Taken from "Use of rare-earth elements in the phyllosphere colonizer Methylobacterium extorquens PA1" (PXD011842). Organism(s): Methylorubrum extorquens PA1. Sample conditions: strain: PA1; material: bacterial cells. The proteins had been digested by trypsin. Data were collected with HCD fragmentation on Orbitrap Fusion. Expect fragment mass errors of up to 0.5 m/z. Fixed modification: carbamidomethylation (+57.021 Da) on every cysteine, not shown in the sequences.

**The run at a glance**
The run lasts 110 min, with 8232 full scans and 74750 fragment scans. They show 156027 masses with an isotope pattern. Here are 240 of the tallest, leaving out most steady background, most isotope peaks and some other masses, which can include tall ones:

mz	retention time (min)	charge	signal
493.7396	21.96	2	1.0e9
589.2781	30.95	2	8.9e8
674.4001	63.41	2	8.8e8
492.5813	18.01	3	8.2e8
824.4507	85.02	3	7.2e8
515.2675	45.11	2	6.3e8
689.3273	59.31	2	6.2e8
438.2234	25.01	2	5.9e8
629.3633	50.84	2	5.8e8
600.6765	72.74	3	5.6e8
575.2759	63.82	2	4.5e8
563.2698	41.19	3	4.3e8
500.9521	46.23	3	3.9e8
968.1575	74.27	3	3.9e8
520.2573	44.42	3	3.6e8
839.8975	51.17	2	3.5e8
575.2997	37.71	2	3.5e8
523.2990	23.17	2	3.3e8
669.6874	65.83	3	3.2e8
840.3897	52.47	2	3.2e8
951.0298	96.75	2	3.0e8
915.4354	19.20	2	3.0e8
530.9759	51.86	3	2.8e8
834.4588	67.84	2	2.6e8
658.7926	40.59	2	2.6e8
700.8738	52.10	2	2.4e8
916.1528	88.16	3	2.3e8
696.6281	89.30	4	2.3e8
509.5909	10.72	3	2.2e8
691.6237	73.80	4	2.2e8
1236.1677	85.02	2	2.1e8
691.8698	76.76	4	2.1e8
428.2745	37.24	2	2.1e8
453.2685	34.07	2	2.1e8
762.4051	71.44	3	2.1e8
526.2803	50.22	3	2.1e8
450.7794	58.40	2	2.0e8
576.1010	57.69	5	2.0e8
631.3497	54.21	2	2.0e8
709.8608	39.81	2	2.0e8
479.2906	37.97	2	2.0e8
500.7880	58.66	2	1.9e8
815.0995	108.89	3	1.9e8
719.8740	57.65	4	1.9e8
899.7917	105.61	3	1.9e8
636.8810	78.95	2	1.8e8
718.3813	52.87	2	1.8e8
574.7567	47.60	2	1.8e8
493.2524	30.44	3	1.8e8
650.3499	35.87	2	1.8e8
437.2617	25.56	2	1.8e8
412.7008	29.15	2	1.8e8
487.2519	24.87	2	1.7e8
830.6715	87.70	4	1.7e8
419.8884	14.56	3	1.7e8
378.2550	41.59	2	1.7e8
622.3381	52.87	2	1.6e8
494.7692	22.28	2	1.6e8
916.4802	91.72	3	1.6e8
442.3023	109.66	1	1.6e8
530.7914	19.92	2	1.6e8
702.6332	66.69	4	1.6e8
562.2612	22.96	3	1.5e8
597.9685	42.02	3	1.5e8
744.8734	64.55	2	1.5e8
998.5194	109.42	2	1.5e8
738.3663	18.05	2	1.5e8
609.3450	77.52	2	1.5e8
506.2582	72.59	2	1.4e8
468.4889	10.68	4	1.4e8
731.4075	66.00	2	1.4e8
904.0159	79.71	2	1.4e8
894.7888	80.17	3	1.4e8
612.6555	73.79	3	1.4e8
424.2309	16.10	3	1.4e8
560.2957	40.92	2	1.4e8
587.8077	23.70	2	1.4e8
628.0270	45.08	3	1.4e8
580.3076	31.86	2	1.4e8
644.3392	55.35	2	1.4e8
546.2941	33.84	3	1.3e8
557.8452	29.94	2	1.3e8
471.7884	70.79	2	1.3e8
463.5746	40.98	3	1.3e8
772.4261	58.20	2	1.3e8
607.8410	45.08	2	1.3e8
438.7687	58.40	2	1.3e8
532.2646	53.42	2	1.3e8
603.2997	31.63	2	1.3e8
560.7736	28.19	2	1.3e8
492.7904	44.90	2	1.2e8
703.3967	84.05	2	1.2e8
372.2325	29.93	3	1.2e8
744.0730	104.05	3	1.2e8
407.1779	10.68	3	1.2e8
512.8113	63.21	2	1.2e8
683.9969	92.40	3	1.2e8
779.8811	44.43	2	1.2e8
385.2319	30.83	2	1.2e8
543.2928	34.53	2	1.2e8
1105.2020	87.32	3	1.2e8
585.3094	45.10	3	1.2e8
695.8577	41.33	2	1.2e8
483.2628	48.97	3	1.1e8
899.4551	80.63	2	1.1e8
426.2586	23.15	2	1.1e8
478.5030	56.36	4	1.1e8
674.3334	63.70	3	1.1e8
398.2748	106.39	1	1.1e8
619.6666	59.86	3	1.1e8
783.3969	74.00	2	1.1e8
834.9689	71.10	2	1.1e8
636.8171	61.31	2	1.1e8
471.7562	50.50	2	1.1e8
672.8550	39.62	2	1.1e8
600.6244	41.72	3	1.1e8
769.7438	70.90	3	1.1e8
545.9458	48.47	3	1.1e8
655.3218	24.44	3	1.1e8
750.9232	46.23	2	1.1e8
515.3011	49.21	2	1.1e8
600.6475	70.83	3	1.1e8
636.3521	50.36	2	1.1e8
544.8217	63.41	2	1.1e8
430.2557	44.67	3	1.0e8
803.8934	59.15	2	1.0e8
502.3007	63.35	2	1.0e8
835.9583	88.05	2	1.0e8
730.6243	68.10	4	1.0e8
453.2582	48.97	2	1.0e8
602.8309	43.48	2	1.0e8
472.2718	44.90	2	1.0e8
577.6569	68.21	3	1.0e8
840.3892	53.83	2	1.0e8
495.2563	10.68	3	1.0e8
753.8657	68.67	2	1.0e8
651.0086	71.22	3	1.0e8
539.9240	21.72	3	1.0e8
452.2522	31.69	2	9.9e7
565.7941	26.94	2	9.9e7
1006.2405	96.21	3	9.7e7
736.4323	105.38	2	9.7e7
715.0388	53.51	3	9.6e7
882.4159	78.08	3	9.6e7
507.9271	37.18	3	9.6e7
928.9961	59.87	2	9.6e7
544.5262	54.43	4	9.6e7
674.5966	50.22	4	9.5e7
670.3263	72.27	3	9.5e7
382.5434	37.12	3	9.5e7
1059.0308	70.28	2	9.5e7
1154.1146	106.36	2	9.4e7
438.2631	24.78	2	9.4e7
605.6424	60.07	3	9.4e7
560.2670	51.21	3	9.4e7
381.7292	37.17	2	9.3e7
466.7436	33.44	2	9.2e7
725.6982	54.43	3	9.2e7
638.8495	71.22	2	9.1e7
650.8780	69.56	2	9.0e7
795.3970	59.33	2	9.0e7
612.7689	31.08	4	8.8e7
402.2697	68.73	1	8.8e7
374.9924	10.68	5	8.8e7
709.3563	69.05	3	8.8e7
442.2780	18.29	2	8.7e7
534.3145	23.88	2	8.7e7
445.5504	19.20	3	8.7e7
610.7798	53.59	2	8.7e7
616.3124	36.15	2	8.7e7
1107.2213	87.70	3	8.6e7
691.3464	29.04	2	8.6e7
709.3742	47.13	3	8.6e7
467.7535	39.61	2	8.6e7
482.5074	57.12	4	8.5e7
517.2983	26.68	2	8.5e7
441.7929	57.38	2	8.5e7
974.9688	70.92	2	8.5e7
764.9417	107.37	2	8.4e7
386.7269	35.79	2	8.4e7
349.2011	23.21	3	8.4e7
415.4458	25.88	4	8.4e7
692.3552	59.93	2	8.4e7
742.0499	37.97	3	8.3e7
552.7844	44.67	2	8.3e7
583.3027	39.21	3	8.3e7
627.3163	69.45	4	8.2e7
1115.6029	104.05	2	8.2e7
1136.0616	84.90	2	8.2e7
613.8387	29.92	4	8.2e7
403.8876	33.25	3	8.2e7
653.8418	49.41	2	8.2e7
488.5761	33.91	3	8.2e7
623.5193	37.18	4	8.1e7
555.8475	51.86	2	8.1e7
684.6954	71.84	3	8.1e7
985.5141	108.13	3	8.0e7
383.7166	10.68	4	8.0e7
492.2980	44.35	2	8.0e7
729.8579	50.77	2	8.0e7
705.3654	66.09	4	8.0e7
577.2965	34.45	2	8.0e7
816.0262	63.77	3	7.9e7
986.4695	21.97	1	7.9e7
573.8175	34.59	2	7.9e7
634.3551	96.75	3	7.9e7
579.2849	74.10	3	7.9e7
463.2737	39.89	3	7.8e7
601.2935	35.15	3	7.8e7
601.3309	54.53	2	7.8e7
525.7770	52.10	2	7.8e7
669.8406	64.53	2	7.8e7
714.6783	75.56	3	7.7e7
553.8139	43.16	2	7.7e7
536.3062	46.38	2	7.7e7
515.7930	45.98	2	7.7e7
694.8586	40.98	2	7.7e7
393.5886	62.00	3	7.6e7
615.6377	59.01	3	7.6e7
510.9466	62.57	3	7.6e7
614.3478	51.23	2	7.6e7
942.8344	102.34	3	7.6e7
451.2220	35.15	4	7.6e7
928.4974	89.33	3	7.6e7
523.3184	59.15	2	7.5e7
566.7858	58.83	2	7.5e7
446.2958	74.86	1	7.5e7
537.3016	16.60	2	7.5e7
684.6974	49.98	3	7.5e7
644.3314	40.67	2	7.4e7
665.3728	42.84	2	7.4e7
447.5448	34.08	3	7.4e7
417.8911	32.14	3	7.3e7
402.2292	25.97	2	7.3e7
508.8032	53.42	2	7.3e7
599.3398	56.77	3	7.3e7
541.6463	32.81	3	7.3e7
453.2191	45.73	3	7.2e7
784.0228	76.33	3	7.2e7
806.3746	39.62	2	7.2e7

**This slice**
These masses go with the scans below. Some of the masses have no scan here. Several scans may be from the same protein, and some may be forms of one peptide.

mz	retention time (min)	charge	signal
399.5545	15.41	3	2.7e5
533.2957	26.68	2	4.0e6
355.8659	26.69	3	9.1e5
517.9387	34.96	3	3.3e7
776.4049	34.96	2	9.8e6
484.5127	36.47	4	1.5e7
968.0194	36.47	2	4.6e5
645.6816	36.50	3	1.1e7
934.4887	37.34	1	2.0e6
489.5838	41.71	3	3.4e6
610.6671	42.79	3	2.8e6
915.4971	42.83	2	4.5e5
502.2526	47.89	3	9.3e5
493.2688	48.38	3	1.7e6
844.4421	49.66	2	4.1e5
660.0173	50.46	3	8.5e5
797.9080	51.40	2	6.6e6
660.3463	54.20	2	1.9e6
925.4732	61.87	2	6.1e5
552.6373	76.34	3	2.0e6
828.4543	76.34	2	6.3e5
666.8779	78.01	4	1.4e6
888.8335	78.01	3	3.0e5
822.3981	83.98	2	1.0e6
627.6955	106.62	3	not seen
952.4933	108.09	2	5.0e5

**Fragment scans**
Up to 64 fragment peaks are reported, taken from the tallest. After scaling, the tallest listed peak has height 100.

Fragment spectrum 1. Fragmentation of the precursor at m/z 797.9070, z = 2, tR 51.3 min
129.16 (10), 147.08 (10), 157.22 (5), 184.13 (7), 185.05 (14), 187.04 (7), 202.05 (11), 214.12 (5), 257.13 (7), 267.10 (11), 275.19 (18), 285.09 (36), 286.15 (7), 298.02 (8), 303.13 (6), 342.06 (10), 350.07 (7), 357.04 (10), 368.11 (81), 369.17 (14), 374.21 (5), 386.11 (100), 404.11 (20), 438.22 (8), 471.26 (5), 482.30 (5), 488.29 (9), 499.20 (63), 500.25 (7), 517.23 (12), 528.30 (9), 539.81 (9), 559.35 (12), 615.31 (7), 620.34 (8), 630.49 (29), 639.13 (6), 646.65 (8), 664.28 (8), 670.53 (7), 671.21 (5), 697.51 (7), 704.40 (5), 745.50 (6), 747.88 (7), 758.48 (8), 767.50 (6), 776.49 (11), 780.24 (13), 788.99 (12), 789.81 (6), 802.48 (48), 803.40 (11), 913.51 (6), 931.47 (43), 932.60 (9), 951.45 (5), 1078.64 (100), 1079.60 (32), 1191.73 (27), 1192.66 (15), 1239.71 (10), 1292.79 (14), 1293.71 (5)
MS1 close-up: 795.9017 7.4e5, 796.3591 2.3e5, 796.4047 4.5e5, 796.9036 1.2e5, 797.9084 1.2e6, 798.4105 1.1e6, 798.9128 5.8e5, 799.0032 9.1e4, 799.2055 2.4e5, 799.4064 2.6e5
Best candidate: [Carbamyl]-GTTTLFEGDAANVKK
Match probability: 90%
Next best: n/a
Fragment assignments: y(1)-H2O = 129.16, y(1) = 147.08, b(2)-H2O = 184.13, b(2)-NH3 = 185.05, b(2) = 202.05, y(2)-H2O = 257.13, y(2) = 275.19, b(3)-H2O = 285.09, b(3) = 303.13, y(3) = 374.21, b(4)-H2O = 386.11, b(4) = 404.11, y(4)-NH3 = 471.26, y(4) = 488.29, b(5)-H2O = 499.20, b(5) = 517.23, y(10)^2 = 539.81, y(5) = 559.35, y(6) = 630.49, b(6) = 664.28, y(13)^2 = 697.51, y(7) = 745.50, y(14)^2 = 747.88, p-H2O^2 = 788.99, y(8) = 802.48, y(8)+i = 803.40, y(9)-H2O = 913.51, y(9) = 931.47, y(9)+i = 932.60, y(10) = 1078.64, y(10)+i = 1079.60, y(11) = 1191.73, y(11)+i = 1192.66, y(12) = 1292.79, y(12)+i = 1293.71

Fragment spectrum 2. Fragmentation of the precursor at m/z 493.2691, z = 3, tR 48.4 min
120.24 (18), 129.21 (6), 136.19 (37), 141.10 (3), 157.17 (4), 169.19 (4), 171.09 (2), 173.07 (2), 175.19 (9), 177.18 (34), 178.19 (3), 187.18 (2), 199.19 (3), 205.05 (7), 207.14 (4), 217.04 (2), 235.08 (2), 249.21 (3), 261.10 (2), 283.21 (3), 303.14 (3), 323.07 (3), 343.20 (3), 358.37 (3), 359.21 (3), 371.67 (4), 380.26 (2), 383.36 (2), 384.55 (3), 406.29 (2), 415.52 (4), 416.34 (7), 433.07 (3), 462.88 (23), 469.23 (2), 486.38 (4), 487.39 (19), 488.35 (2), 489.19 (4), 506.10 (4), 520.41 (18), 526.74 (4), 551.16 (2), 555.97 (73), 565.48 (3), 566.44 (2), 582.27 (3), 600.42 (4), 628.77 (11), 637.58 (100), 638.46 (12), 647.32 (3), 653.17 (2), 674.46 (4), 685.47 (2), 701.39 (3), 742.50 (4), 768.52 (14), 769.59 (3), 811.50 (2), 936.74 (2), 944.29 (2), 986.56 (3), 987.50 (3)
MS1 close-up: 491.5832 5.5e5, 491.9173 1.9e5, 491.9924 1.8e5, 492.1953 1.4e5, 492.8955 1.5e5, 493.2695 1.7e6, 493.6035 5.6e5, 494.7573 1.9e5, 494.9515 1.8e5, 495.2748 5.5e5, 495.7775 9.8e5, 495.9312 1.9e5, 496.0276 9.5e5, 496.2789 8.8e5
Best candidate: GFYADRPALAGAIR
Match probability: 99%
Next best: n/a
Fragment assignments: imm. F = 120.24, imm. Y = 136.19, y(1)-H2O = 157.17, y(1) = 175.19, a(2) = 177.18, b(2)-H2O = 187.18, y(3) = 359.21, y(4) = 416.34, y(9)^2 = 462.88, y(5) = 487.39, y(5)+i = 488.35, y(10)^2 = 520.41, y(11)^2 = 555.97, y(6) = 600.42, y(12)-H2O^2 or y(12)-NH3^2 = 628.77, y(12)^2 = 637.58, y(8) = 768.52, y(8)+i = 769.59

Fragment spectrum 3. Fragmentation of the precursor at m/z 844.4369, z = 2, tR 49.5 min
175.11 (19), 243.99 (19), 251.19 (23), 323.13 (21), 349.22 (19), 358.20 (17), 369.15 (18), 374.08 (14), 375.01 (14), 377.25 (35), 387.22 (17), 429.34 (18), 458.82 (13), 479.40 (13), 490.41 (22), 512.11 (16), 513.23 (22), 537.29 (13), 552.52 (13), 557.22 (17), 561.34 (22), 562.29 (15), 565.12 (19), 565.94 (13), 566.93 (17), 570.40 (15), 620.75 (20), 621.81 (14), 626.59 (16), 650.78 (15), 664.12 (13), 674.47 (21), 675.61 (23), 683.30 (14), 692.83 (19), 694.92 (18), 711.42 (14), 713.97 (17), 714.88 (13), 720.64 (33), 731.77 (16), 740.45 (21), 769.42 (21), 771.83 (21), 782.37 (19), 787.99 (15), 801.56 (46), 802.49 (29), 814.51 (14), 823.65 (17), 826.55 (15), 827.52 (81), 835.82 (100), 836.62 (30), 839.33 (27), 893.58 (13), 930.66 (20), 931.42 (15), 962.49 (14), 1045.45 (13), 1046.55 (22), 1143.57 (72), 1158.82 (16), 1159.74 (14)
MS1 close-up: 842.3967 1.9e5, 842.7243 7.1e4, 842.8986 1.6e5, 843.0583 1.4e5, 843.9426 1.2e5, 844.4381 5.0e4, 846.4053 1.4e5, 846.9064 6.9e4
Best candidate: QTQGDLDQQIAITTR
Match probability: 99%
Next best: n/a
Fragment assignments: y(1) = 175.11, b(3) = 358.20, y(3) = 377.25, a(4) = 387.22, y(4) = 490.41, b(5)-NH3 = 513.23, y(5) = 561.34, y(6) = 674.47, b(7)-H2O = 740.45, y(7) = 802.49, p-H2O^2 = 835.82, y(8) = 930.66, y(9) = 1045.45, y(10) = 1158.82, y(10)+i = 1159.74

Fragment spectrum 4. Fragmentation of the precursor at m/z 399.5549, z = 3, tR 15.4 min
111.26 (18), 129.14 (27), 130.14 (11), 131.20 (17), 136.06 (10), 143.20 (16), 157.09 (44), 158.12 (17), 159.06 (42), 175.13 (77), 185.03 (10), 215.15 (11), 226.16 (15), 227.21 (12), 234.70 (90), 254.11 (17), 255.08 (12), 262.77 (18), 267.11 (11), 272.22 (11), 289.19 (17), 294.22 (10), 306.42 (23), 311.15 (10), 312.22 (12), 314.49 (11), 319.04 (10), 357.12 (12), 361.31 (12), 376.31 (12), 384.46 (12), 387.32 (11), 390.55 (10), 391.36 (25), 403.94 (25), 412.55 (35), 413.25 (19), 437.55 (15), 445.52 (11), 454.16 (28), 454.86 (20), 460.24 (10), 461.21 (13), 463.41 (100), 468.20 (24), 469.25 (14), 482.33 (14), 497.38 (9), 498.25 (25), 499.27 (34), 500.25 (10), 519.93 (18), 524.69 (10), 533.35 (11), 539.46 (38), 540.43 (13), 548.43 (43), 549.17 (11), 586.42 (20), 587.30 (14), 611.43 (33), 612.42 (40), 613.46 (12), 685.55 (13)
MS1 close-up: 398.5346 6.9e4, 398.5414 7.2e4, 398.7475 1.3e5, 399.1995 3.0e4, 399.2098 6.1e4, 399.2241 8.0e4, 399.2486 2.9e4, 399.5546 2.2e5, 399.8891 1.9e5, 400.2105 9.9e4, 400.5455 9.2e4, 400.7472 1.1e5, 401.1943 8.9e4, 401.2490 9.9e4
Best candidate: TGLTGIADHRR
Match probability: 99%
Next best: n/a
Fragment assignments: y(1)-H2O = 157.09, b(2) = 159.06, y(1) = 175.13, y(3)^2 = 234.70, b(3)-H2O = 254.11, b(3) or b(6)^2 = 272.22, y(6)^2 = 384.46, y(7)^2 = 412.55, y(8)^2 = 463.41, y(3) = 468.20, y(9)^2 = 519.93, y(10)^2 = 548.43

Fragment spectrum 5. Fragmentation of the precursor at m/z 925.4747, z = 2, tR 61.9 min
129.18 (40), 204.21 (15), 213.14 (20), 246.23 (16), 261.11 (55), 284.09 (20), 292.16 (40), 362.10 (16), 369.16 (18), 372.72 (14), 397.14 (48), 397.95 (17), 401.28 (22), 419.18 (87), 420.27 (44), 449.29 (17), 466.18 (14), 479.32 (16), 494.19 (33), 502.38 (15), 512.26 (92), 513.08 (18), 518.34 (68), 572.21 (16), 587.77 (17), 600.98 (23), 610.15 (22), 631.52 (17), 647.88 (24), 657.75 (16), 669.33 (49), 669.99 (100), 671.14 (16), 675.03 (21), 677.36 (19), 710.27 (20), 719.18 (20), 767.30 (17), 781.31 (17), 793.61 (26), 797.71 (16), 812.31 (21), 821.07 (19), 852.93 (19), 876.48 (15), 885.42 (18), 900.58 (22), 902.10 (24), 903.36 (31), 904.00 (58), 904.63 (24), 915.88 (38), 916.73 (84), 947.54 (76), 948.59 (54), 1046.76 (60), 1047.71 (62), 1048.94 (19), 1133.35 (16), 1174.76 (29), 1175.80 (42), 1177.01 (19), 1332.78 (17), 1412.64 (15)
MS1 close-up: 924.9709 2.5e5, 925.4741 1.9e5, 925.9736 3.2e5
Best candidate: no confident match

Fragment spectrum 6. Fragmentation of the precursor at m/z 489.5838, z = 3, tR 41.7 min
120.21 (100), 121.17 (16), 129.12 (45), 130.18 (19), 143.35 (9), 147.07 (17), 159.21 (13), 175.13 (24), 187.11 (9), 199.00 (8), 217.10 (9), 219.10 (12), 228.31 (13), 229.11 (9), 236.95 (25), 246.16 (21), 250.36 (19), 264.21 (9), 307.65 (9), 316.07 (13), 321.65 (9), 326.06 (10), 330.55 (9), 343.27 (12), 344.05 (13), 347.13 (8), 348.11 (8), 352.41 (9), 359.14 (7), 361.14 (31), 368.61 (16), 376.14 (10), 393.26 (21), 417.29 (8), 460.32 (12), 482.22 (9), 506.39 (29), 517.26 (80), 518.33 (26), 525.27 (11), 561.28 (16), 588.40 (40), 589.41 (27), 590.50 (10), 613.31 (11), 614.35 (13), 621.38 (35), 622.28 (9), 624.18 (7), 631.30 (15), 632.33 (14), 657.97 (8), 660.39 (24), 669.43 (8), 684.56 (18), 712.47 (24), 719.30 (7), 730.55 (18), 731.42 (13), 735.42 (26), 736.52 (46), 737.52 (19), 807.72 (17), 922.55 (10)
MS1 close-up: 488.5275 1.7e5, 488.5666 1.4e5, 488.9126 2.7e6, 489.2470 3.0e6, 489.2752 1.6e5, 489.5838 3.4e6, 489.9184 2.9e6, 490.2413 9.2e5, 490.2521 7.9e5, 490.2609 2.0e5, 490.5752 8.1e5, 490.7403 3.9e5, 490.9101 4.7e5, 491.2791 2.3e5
Best candidate: VKDTTDADDLFVK
Match probability: 99%
Next best: n/a
Fragment assignments: imm. F = 120.21, y(1)-H2O = 129.12, y(1) = 147.07, y(2) = 246.16, b(3) = 343.27, y(3) = 393.26, y(4) = 506.39, y(5) = 621.38, y(5)+i = 622.28, b(6) = 660.39, y(12)^2 = 684.56, y(6)-NH3 = 719.30, y(6) = 736.52, y(6)+i = 737.52, y(8) = 922.55

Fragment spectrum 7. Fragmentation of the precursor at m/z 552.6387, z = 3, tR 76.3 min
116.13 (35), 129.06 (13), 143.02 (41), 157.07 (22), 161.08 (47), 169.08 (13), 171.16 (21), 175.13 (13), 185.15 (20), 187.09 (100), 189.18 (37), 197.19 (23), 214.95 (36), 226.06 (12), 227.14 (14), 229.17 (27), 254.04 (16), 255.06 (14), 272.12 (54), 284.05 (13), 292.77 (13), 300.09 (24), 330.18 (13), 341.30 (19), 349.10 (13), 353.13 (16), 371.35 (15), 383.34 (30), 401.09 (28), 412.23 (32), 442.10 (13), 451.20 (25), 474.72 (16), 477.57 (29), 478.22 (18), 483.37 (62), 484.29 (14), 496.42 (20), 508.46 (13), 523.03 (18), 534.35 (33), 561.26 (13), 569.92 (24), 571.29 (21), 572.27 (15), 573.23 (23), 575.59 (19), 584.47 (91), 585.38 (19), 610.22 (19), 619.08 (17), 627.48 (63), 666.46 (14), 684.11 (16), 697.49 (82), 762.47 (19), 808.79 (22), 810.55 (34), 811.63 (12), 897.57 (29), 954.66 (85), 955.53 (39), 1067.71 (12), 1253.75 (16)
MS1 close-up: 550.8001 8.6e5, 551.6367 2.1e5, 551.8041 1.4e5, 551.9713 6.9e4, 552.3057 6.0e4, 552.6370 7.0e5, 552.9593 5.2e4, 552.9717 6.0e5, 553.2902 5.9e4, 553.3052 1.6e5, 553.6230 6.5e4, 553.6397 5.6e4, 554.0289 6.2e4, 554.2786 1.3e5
Best candidate: STTIDALGSLLTAAGHK
Match probability: 99%
Next best: n/a
Fragment assignments: a(2) = 161.08, b(2)-H2O or y(3)^2 = 171.16, b(2) = 189.18, b(3)-H2O = 272.12, y(6)^2 = 292.77, y(9)^3 = 300.09, y(3) = 341.30, b(8)-H2O^2 = 371.35, y(4) = 412.23, y(10)^2 = 478.22, y(5) = 483.37, y(5)+i = 484.29, y(11)^2 = 534.35, y(12)^2 = 569.92, b(6)-H2O = 571.29, y(6) = 584.47, y(6)+i = 585.38, y(13)^2 = 627.48, y(14)^2 = 684.11, y(7) = 697.49, y(8) = 810.55, y(8)+i = 811.63, y(9) = 897.57, y(10) = 954.66, y(10)+i = 955.53, y(11) = 1067.71, y(13) = 1253.75

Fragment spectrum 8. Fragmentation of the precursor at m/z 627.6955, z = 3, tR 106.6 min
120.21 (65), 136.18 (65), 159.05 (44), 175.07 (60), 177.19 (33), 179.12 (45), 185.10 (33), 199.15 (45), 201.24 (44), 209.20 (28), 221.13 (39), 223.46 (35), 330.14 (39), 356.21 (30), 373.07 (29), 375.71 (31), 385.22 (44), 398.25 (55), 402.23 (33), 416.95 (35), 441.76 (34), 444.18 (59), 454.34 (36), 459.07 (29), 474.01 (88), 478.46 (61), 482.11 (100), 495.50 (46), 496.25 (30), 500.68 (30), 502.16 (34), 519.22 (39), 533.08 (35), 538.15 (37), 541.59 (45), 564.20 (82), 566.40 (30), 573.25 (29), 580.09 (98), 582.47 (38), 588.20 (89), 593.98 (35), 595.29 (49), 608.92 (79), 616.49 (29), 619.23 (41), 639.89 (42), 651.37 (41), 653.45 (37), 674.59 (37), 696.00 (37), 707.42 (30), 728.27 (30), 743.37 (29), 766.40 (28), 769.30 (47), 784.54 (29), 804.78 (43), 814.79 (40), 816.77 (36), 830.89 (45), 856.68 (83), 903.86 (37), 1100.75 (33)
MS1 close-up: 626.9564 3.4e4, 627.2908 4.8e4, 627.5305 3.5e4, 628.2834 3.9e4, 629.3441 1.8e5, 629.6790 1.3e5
Best candidate: unidentified

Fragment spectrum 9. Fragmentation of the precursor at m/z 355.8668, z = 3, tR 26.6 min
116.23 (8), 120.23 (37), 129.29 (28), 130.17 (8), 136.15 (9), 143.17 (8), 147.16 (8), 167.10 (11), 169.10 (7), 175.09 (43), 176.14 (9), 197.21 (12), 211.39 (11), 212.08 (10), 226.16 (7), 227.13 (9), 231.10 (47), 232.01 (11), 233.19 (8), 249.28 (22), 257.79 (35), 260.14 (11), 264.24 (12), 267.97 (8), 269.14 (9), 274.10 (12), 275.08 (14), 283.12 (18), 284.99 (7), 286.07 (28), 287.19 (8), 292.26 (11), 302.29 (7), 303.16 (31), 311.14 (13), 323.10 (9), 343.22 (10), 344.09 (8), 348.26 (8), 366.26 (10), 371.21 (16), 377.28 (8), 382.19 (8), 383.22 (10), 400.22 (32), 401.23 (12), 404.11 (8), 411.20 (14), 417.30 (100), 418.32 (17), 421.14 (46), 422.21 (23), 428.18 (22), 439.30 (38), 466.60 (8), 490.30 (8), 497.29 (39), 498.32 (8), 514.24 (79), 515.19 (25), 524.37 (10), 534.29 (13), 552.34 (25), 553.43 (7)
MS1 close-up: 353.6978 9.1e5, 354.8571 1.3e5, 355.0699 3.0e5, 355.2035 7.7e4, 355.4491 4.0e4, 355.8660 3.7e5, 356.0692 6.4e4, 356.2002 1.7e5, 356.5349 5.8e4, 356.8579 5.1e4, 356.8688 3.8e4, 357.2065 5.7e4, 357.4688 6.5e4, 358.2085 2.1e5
Best candidate: KYFLPNQR
Match probability: 99%
Next best: n/a
Fragment assignments: imm. F = 120.23, imm. Y = 136.15, y(1) = 175.09, y(4)^2 = 257.79, b(2) = 292.26, y(2) = 303.16, b(6)^2 = 382.19, a(3) = 411.20, y(3) = 417.30, y(3)+i = 418.32, b(3) = 439.30, y(4) = 514.24, y(4)+i = 515.19, b(4)-H2O = 534.29, b(4) = 552.34, b(4)+i = 553.43

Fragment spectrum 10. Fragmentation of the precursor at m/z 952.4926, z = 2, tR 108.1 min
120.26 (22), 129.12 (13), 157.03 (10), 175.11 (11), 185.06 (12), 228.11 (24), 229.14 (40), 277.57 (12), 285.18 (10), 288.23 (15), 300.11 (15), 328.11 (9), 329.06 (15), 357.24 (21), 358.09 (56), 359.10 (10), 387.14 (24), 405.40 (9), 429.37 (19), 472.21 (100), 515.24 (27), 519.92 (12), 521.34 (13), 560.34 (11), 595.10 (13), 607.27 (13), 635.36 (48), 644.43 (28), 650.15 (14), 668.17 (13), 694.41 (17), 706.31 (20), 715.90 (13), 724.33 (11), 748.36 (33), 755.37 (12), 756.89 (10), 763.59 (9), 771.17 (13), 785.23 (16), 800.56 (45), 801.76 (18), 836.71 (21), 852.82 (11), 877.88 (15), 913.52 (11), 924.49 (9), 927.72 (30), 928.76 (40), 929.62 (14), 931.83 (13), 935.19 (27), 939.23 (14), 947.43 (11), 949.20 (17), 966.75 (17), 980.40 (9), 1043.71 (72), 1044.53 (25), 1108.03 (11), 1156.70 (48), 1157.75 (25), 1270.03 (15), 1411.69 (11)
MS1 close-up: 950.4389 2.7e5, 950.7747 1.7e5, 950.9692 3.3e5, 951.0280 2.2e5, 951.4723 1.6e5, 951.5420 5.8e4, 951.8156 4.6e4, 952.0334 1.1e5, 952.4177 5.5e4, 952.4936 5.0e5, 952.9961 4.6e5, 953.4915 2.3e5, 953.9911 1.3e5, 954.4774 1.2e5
Best candidate: [Carbamyl]-ALEDYLIDQGVEGAVLR
Match probability: 90%
Next best: n/a
Fragment assignments: y(1) = 175.11, b(2) = 228.11, y(2) = 288.23, b(3) = 357.24, b(4) = 472.21, y(5) = 515.24, a(5) = 607.27, b(5) = 635.36, y(6) = 644.43, b(6) = 748.36, y(8) = 800.56, y(8)+i = 801.76, y(9) = 928.76, y(9)+i = 929.62, y(10) = 1043.71, y(10)+i = 1044.53, y(11) = 1156.70, y(11)+i = 1157.75

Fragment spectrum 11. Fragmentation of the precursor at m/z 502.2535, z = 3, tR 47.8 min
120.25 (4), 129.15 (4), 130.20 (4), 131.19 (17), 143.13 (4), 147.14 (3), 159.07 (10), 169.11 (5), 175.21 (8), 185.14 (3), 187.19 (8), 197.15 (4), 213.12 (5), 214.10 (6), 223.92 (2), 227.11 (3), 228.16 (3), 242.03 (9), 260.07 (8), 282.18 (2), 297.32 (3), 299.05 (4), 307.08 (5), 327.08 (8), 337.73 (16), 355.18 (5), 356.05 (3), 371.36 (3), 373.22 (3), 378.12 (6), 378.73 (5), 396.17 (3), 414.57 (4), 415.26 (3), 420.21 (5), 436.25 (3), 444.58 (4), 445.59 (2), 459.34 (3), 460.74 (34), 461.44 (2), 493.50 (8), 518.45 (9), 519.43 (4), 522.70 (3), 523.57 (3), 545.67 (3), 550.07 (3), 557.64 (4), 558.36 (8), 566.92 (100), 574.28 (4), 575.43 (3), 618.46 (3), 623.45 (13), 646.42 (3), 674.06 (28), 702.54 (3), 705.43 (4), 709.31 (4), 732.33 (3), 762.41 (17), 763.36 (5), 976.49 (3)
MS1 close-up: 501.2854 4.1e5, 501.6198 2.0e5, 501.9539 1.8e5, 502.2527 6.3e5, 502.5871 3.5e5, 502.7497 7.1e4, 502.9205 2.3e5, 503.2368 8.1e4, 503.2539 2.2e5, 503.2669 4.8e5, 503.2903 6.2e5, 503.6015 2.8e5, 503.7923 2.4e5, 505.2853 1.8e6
Best candidate: SATLPDMDTLRER
Match probability: 99%
Next best: n/a
Fragment assignments: a(2) = 131.19, b(2) = 159.07, y(1) = 175.21, b(3)-H2O = 242.03, b(3) = 260.07, y(5)^2 = 337.73, b(4)-H2O = 355.18, b(4) = 373.22, y(7)^2 = 460.74, y(8)^2 = 518.45, y(9)^2 = 566.92, y(10)^2 = 623.45, y(11)^2 = 674.06, y(12)^2 = 709.31

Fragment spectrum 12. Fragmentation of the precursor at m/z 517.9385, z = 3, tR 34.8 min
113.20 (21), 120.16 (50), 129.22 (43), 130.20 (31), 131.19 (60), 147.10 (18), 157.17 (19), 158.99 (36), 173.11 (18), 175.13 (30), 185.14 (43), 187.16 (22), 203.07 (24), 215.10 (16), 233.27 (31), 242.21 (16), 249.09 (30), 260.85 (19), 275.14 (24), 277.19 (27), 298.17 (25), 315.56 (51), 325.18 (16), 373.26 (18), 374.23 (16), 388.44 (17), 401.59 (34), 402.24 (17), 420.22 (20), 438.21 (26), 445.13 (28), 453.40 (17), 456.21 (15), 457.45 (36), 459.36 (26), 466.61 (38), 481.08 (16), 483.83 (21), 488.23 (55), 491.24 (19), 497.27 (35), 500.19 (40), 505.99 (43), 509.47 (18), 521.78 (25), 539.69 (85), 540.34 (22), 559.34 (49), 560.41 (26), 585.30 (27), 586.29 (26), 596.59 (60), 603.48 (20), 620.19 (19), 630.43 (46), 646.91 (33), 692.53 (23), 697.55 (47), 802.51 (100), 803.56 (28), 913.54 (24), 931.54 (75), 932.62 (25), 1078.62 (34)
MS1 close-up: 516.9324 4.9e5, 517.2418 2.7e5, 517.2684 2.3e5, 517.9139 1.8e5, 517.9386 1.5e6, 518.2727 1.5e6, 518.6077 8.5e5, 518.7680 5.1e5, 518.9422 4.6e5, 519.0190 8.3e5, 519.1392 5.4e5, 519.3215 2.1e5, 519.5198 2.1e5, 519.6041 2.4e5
Relative to scan 1, the neutral mass is about 43.01 Da lighter. Shared peaks include that scan's y(2), y(5), y(6), y(8), y(9), y(10), y(10)^2 and y(13)^2. Shifted by that mass: scan 1's b(2) to 158.99.
Best candidate: GTTTLFEGDAANVKK
Match probability: 99%
Next best: n/a
Fragment assignments: imm. F = 120.16, y(1)-H2O = 129.22, a(2) = 131.19, y(1) = 147.10, b(2) = 158.99, b(3)-H2O = 242.21, y(2) = 275.14, y(7)^2 = 373.26, y(8)^2 = 401.59, b(5)-H2O = 456.21, y(9)^2 = 466.61, y(4) or b(10)-H2O^2 = 488.23, b(10)^2 = 497.27, y(10)^2 = 539.69, y(5) = 559.34, y(11)^2 = 596.59, y(6) = 630.43, y(12)^2 = 646.91, y(13)^2 = 697.55, y(8) = 802.51, y(8)+i = 803.56, y(9)-H2O = 913.54, y(9) = 931.54, y(9)+i = 932.62, y(10) = 1078.62

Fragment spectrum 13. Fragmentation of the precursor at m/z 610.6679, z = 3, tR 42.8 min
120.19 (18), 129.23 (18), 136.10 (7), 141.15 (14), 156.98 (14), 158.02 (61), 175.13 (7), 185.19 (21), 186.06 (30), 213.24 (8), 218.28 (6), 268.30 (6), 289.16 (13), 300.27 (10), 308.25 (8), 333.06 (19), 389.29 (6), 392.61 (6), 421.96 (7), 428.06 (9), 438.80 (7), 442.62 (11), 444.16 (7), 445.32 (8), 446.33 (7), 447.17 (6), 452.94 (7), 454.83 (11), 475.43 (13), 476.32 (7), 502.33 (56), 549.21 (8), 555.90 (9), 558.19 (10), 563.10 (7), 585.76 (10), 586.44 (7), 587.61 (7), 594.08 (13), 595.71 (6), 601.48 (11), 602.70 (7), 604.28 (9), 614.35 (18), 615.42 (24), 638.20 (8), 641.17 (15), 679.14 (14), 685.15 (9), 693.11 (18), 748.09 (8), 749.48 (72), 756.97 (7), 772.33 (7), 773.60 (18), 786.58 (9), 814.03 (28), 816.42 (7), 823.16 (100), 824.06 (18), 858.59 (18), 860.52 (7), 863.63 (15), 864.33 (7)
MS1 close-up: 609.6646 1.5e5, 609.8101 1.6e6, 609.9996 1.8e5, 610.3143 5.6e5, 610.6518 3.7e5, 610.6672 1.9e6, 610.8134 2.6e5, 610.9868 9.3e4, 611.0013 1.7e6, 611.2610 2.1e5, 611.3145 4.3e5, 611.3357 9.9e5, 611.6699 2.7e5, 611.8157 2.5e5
Best candidate: NAFIRPSPSSGTLGGVAAK
Match probability: 99%
Next best: n/a
Fragment assignments: imm. F = 120.19, a(2) = 158.02, b(2) = 186.06, y(2) = 218.28, y(3) = 289.16, y(7)^2 = 308.25, b(3) = 333.06, y(5) = 445.32, y(6) = 502.33, y(7) = 615.42, y(15)^2 = 693.11, y(16)^2 = 749.48, y(9) = 773.60, b(7) = 786.58, y(17)-H2O^2 = 814.03, y(17)^2 = 823.16, y(18)^2 = 858.59, y(10) = 860.52

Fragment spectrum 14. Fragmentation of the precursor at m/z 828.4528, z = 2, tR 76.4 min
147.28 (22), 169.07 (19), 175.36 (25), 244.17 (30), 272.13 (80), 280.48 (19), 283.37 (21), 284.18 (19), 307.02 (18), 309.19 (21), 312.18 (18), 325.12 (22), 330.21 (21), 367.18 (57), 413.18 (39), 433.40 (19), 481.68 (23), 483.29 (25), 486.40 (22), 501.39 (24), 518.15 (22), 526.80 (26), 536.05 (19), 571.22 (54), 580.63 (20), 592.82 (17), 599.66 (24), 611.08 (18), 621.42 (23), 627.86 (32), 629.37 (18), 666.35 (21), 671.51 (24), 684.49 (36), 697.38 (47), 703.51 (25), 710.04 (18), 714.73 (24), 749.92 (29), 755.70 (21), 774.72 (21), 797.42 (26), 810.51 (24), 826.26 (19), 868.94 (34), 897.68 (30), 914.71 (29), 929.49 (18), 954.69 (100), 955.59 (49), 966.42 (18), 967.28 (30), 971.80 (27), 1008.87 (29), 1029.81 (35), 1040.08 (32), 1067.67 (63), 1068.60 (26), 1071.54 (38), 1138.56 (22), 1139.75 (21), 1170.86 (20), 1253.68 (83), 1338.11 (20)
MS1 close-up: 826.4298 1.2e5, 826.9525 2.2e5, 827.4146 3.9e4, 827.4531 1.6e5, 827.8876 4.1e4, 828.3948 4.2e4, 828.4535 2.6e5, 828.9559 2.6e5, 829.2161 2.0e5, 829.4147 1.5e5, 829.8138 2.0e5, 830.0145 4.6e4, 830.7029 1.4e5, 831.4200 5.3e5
Same neutral mass as scan 7, at another charge and at about the same time. The peaks in common include that scan's y(5), y(7), y(8), y(9), y(10), y(11) and y(13).
Best candidate: STTIDALGSLLTAAGHK
Match probability: 99%
Next best: n/a
Fragment assignments: y(1) = 147.28, b(3)-H2O = 272.13, y(5) = 483.29, b(5) = 518.15, b(6)-H2O = 571.22, y(7) = 697.38, y(8) = 810.51, y(9) = 897.68, y(10) = 954.69, y(10)+i = 955.59, y(11) = 1067.67, y(11)+i = 1068.60, y(12) = 1138.56, y(13) = 1253.68

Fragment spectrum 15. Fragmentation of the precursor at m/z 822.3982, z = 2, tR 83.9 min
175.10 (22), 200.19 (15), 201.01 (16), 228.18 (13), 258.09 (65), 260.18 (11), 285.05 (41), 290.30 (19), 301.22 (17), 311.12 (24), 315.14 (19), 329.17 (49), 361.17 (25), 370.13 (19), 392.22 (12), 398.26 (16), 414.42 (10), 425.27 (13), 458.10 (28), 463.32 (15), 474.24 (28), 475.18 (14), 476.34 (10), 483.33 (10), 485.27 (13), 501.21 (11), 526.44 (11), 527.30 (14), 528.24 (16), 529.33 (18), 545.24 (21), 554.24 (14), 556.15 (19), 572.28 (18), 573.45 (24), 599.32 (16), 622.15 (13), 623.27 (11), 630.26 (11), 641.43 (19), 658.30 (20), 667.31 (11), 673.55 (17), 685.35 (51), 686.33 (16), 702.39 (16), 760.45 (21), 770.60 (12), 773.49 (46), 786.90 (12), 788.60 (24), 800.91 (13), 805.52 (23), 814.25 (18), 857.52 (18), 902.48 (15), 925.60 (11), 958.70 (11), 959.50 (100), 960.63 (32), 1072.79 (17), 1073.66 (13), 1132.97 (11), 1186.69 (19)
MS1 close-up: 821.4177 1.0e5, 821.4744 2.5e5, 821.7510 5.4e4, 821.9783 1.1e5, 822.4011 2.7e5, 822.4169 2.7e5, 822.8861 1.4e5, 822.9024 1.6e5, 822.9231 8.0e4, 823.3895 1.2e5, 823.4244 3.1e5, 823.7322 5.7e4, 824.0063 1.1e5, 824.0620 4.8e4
Best candidate: [Carbamyl]-DVAENLGEAEVLADR
Match probability: 80%
Next best: something unlisted (prob. 20%)
Fragment assignments: y(1) = 175.10, b(2) = 258.09, y(2) = 290.30, a(3) = 301.22, b(3)-H2O = 311.12, b(3) = 329.17, y(3) = 361.17, b(4) = 458.10, y(4) = 474.24, b(5)-H2O = 554.24, b(5) = 572.28, y(5) = 573.45, y(12)^2 = 658.30, b(6)-H2O = 667.31, b(6) = 685.35, b(6)+i = 686.33, y(6) = 702.39, y(7) = 773.49, y(8) = 902.48, y(9) = 959.50, y(9)+i = 960.63, y(11) = 1186.69

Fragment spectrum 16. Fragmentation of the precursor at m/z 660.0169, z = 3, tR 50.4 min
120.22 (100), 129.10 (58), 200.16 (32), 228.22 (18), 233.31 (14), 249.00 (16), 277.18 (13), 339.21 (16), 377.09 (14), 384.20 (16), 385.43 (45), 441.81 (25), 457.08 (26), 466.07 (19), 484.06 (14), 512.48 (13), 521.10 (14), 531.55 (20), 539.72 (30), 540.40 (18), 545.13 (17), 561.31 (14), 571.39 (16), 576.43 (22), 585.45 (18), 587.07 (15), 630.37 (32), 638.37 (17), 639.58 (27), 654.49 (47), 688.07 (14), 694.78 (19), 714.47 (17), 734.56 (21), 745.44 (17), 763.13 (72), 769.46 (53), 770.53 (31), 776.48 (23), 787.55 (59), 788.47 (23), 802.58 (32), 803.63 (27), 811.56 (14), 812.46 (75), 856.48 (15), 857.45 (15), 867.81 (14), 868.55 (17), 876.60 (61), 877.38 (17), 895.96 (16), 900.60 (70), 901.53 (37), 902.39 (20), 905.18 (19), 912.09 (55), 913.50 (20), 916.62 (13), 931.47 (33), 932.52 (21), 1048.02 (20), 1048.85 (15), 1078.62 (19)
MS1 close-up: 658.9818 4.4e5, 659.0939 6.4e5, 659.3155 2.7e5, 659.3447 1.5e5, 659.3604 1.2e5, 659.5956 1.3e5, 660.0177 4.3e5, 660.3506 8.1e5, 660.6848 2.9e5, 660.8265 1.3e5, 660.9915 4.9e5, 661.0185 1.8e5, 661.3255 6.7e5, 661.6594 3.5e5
Best candidate: none found

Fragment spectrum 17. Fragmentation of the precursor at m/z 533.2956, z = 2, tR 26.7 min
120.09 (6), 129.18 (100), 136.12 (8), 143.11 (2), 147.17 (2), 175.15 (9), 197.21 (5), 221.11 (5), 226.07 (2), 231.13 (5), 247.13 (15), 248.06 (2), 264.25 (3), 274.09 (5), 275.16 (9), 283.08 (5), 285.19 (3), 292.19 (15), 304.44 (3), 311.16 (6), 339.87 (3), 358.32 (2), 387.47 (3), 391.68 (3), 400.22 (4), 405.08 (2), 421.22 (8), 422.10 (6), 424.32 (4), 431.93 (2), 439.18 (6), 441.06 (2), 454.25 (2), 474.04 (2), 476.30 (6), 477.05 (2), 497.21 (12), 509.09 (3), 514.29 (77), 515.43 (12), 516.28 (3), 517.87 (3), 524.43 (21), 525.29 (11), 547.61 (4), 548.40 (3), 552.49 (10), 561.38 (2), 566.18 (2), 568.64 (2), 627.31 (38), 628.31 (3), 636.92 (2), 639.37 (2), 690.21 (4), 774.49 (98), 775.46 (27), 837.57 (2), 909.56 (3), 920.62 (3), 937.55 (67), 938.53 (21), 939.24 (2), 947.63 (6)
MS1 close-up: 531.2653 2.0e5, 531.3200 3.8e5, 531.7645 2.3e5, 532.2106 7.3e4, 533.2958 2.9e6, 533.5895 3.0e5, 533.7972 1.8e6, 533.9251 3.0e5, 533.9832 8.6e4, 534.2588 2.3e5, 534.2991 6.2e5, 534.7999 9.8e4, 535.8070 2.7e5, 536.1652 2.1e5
Same neutral mass as scan 9, in a different charge state and at about the same time. Shared peaks include that scan's b(2), b(3), b(4), y(1) and y(4).
Best candidate: KYFLPNQR
Match probability: 99%
Next best: n/a
Fragment assignments: imm. F = 120.09, imm. Y = 136.12, y(1) = 175.15, a(2) = 264.25, b(2)-H2O = 274.09, b(2)-NH3 = 275.16, y(2)-H2O = 285.19, b(2) = 292.19, y(3)-NH3 = 400.22, b(3)-H2O = 421.22, b(3) = 439.18, y(4)-NH3 = 497.21, y(4) = 514.29, y(4)+i = 515.43, p-H2O^2 = 524.43, b(4) = 552.49, y(5) = 627.31, y(5)+i = 628.31, y(6) = 774.49, y(6)+i = 775.46, y(7) = 937.55, y(7)+i = 938.53

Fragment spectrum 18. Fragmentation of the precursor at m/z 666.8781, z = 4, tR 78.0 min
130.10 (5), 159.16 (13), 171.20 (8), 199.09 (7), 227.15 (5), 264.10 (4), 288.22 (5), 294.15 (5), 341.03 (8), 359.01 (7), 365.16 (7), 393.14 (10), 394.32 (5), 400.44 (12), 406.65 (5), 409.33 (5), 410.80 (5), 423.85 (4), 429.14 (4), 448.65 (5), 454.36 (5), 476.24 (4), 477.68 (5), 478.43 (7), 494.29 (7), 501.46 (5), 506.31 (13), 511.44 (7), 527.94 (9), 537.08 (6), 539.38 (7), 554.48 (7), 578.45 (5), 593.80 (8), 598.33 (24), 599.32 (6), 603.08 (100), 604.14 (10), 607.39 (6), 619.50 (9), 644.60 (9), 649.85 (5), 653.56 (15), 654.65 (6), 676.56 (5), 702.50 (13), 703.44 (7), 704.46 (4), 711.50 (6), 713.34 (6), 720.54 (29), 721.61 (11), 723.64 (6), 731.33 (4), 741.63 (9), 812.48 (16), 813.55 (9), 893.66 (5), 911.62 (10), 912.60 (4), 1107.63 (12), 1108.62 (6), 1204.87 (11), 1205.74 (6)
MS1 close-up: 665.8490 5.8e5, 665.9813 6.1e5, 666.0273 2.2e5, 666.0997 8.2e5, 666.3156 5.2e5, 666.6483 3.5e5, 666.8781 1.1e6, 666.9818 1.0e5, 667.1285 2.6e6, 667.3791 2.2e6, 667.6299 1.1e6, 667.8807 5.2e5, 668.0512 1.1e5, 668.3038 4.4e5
Best candidate: AALHILTPPSATWTPPVVTISGLHGK
Match probability: 99%
Next best: n/a
Fragment assignments: y(1)-NH3 = 130.10, imm. W = 159.16, y(3)^2 = 171.20, y(3) = 341.03, b(4) = 393.14, b(8)-H2O^2 = 400.44, b(8)^2 = 409.33, y(4) = 454.36, y(5)-NH3 = 494.29, b(10)^2 = 501.46, b(5) = 506.31, y(5) = 511.44, b(11)-H2O^2 = 527.94, y(11)^2 = 554.48, y(6) = 598.33, y(6)+i = 599.32, y(12)^2 = 603.08, b(6) = 619.50, y(13)-H2O^2 = 644.60, y(13)^2 = 653.56, b(7)-H2O = 702.50, b(7)-H2O+i = 703.44, y(7) = 711.50, b(7) = 720.54, b(7)+i = 721.61, y(8) = 812.48, y(8)+i = 813.55, y(9) = 911.62, y(9)+i = 912.60, y(11) = 1107.63, y(11)+i = 1108.62, y(12) = 1204.87, y(12)+i = 1205.74

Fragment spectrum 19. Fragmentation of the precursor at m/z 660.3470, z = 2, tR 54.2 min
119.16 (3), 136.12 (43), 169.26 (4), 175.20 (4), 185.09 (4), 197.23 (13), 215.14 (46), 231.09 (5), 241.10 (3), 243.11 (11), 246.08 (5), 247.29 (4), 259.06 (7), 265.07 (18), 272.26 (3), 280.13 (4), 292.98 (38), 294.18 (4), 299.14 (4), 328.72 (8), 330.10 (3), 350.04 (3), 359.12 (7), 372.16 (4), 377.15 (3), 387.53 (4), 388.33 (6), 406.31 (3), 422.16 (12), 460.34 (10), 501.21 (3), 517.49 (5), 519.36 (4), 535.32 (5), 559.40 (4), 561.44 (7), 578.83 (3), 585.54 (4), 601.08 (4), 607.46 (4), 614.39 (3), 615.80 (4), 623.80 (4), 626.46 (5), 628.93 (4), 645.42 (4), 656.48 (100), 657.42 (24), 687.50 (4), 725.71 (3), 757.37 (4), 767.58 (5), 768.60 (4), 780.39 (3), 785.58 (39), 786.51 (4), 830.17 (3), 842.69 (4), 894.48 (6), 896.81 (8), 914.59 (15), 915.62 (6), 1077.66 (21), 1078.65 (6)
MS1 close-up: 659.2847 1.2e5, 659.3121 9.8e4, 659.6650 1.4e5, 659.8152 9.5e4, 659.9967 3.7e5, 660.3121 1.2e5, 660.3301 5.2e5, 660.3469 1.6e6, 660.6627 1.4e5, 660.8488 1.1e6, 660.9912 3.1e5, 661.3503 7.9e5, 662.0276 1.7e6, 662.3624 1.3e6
Best candidate: EIYEEPVTLAR
Match probability: 99%
Next best: n/a
Fragment assignments: imm. Y = 136.12, y(1) = 175.20, a(2) = 215.14, b(2) = 243.11, y(2) = 246.08, y(6)^2 = 328.72, b(3)-H2O = 388.33, b(3) = 406.31, y(4) = 460.34, b(4) = 535.32, y(5) = 559.40, y(6) = 656.48, y(6)+i = 657.42, y(7)-H2O = 767.58, y(7) = 785.58, y(7)+i = 786.51, y(8) = 914.59, y(8)+i = 915.62, y(9) = 1077.66, y(9)+i = 1078.65

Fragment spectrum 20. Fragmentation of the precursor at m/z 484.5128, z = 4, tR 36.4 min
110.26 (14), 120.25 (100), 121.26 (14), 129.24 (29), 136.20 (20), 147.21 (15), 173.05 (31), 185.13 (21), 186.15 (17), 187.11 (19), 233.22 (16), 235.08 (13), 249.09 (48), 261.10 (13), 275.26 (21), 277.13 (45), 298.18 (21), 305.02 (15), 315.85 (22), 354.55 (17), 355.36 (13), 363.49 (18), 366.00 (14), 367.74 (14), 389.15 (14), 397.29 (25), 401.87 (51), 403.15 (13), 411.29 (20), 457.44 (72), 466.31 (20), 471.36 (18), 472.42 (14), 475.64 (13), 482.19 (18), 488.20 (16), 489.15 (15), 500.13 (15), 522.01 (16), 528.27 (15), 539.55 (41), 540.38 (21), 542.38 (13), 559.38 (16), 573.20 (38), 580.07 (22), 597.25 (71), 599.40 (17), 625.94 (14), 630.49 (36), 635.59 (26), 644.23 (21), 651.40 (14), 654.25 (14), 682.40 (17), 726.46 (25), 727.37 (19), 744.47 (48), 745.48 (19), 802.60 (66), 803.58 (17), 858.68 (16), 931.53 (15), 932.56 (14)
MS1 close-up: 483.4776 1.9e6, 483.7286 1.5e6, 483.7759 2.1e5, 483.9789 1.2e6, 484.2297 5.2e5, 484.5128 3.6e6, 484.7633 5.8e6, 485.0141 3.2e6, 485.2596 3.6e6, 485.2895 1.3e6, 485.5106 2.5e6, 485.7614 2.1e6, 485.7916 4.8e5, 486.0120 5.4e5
Relative to scan 12, the neutral mass is about 383.23 Da heavier. The peaks in common include that scan's y(1), y(2), y(5), y(6), y(8), y(8)^2, y(9) and y(9)^2. Shifted by that mass: scan 12's b(2) to 542.38 (b(5) here).
Best candidate: NLRGTTTLFEGDAANVKK
Match probability: 99%
Next best: n/a
Fragment assignments: imm. F = 120.25, y(1) = 147.21, y(2) = 275.26, y(8)^2 = 401.87, y(9)^2 = 466.31, y(4)-NH3 = 471.36, y(4) = 488.20, b(5) = 542.38, y(5) = 559.38, b(17)^3 = 597.25, y(6) = 630.49, b(7)-H2O = 726.46, b(7) = 744.47, y(8) = 802.60, y(8)+i = 803.58, y(9) = 931.53

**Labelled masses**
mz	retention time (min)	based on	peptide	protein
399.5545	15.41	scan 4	TGLTGIADHRR	Efflux RND transporter periplasmic adaptor subunit (A0AAX3WBK0)
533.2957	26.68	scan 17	KYFLPNQR	rpmI
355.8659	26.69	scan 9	KYFLPNQR	rpmI
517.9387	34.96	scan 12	GTTTLFEGDAANVKK	rpmI
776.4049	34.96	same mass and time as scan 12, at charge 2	GTTTLFEGDAANVKK	rpmI
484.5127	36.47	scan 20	NLRGTTTLFEGDAANVKK	rpmI
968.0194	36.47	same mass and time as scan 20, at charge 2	NLRGTTTLFEGDAANVKK	rpmI
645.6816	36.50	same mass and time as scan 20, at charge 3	NLRGTTTLFEGDAANVKK	rpmI
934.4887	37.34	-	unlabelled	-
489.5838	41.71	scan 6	VKDTTDADDLFVK	gyrB
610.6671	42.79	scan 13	NAFIRPSPSSGTLGGVAAK	meaB
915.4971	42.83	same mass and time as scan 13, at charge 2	NAFIRPSPSSGTLGGVAAK	meaB
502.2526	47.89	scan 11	SATLPDMDTLRER	meaB
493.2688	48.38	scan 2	GFYADRPALAGAIR	TIGR01620 family protein (A0AAX3WKE1)
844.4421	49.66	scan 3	QTQGDLDQQIAITTR	Efflux RND transporter periplasmic adaptor subunit (A0AAX3WBK0)
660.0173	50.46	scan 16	unlabelled	-
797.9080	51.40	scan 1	[Carbamyl]-GTTTLFEGDAANVKK	rpmI
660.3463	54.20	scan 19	EIYEEPVTLAR	gyrB
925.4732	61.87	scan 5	unlabelled	-
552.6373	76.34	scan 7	STTIDALGSLLTAAGHK	meaB
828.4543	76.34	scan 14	STTIDALGSLLTAAGHK	meaB
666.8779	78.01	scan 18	AALHILTPPSATWTPPVVTISGLHGK	meaB
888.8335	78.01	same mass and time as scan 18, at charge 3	AALHILTPPSATWTPPVVTISGLHGK	meaB
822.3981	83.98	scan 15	[Carbamyl]-DVAENLGEAEVLADR (uncertain)	gyrB, if the peptide is right
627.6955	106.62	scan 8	unlabelled	-
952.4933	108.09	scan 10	[Carbamyl]-ALEDYLIDQGVEGAVLR	gyrB

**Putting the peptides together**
- Scans 1, 9, 12, 17 and 20: 3 peptides of Large ribosomal subunit protein bL35 (rpmI, A9W370, Methylorubrum extorquens). These scans cover residues 43-67 of its 67 residues.
- Scans 3 and 4: 2 peptides of Efflux RND transporter periplasmic adaptor subunit (KEC54_15855, A0AAX3WBK0, Methylorubrum extorquens). These scans cover residues 271-281 and 344-358 of its 576 residues.
- Scans 6, 10 and 19: 3 peptides of DNA gyrase subunit B (gyrB, A0A2N9ARK0, Methylorubrum extorquens). These scans cover residues 568-584, 710-720 and 778-790 of its 815 residues. Scan 15 may belong here too.
- Scans 7, 11, 13, 14 and 18: 4 peptides of Methylmalonyl Co-A mutase-associated GTPase MeaB (meaB, A0AAX3WFM6, Methylorubrum extorquens). These scans cover residues 2-14, 69-85, 117-135 and 221-246 of its 329 residues.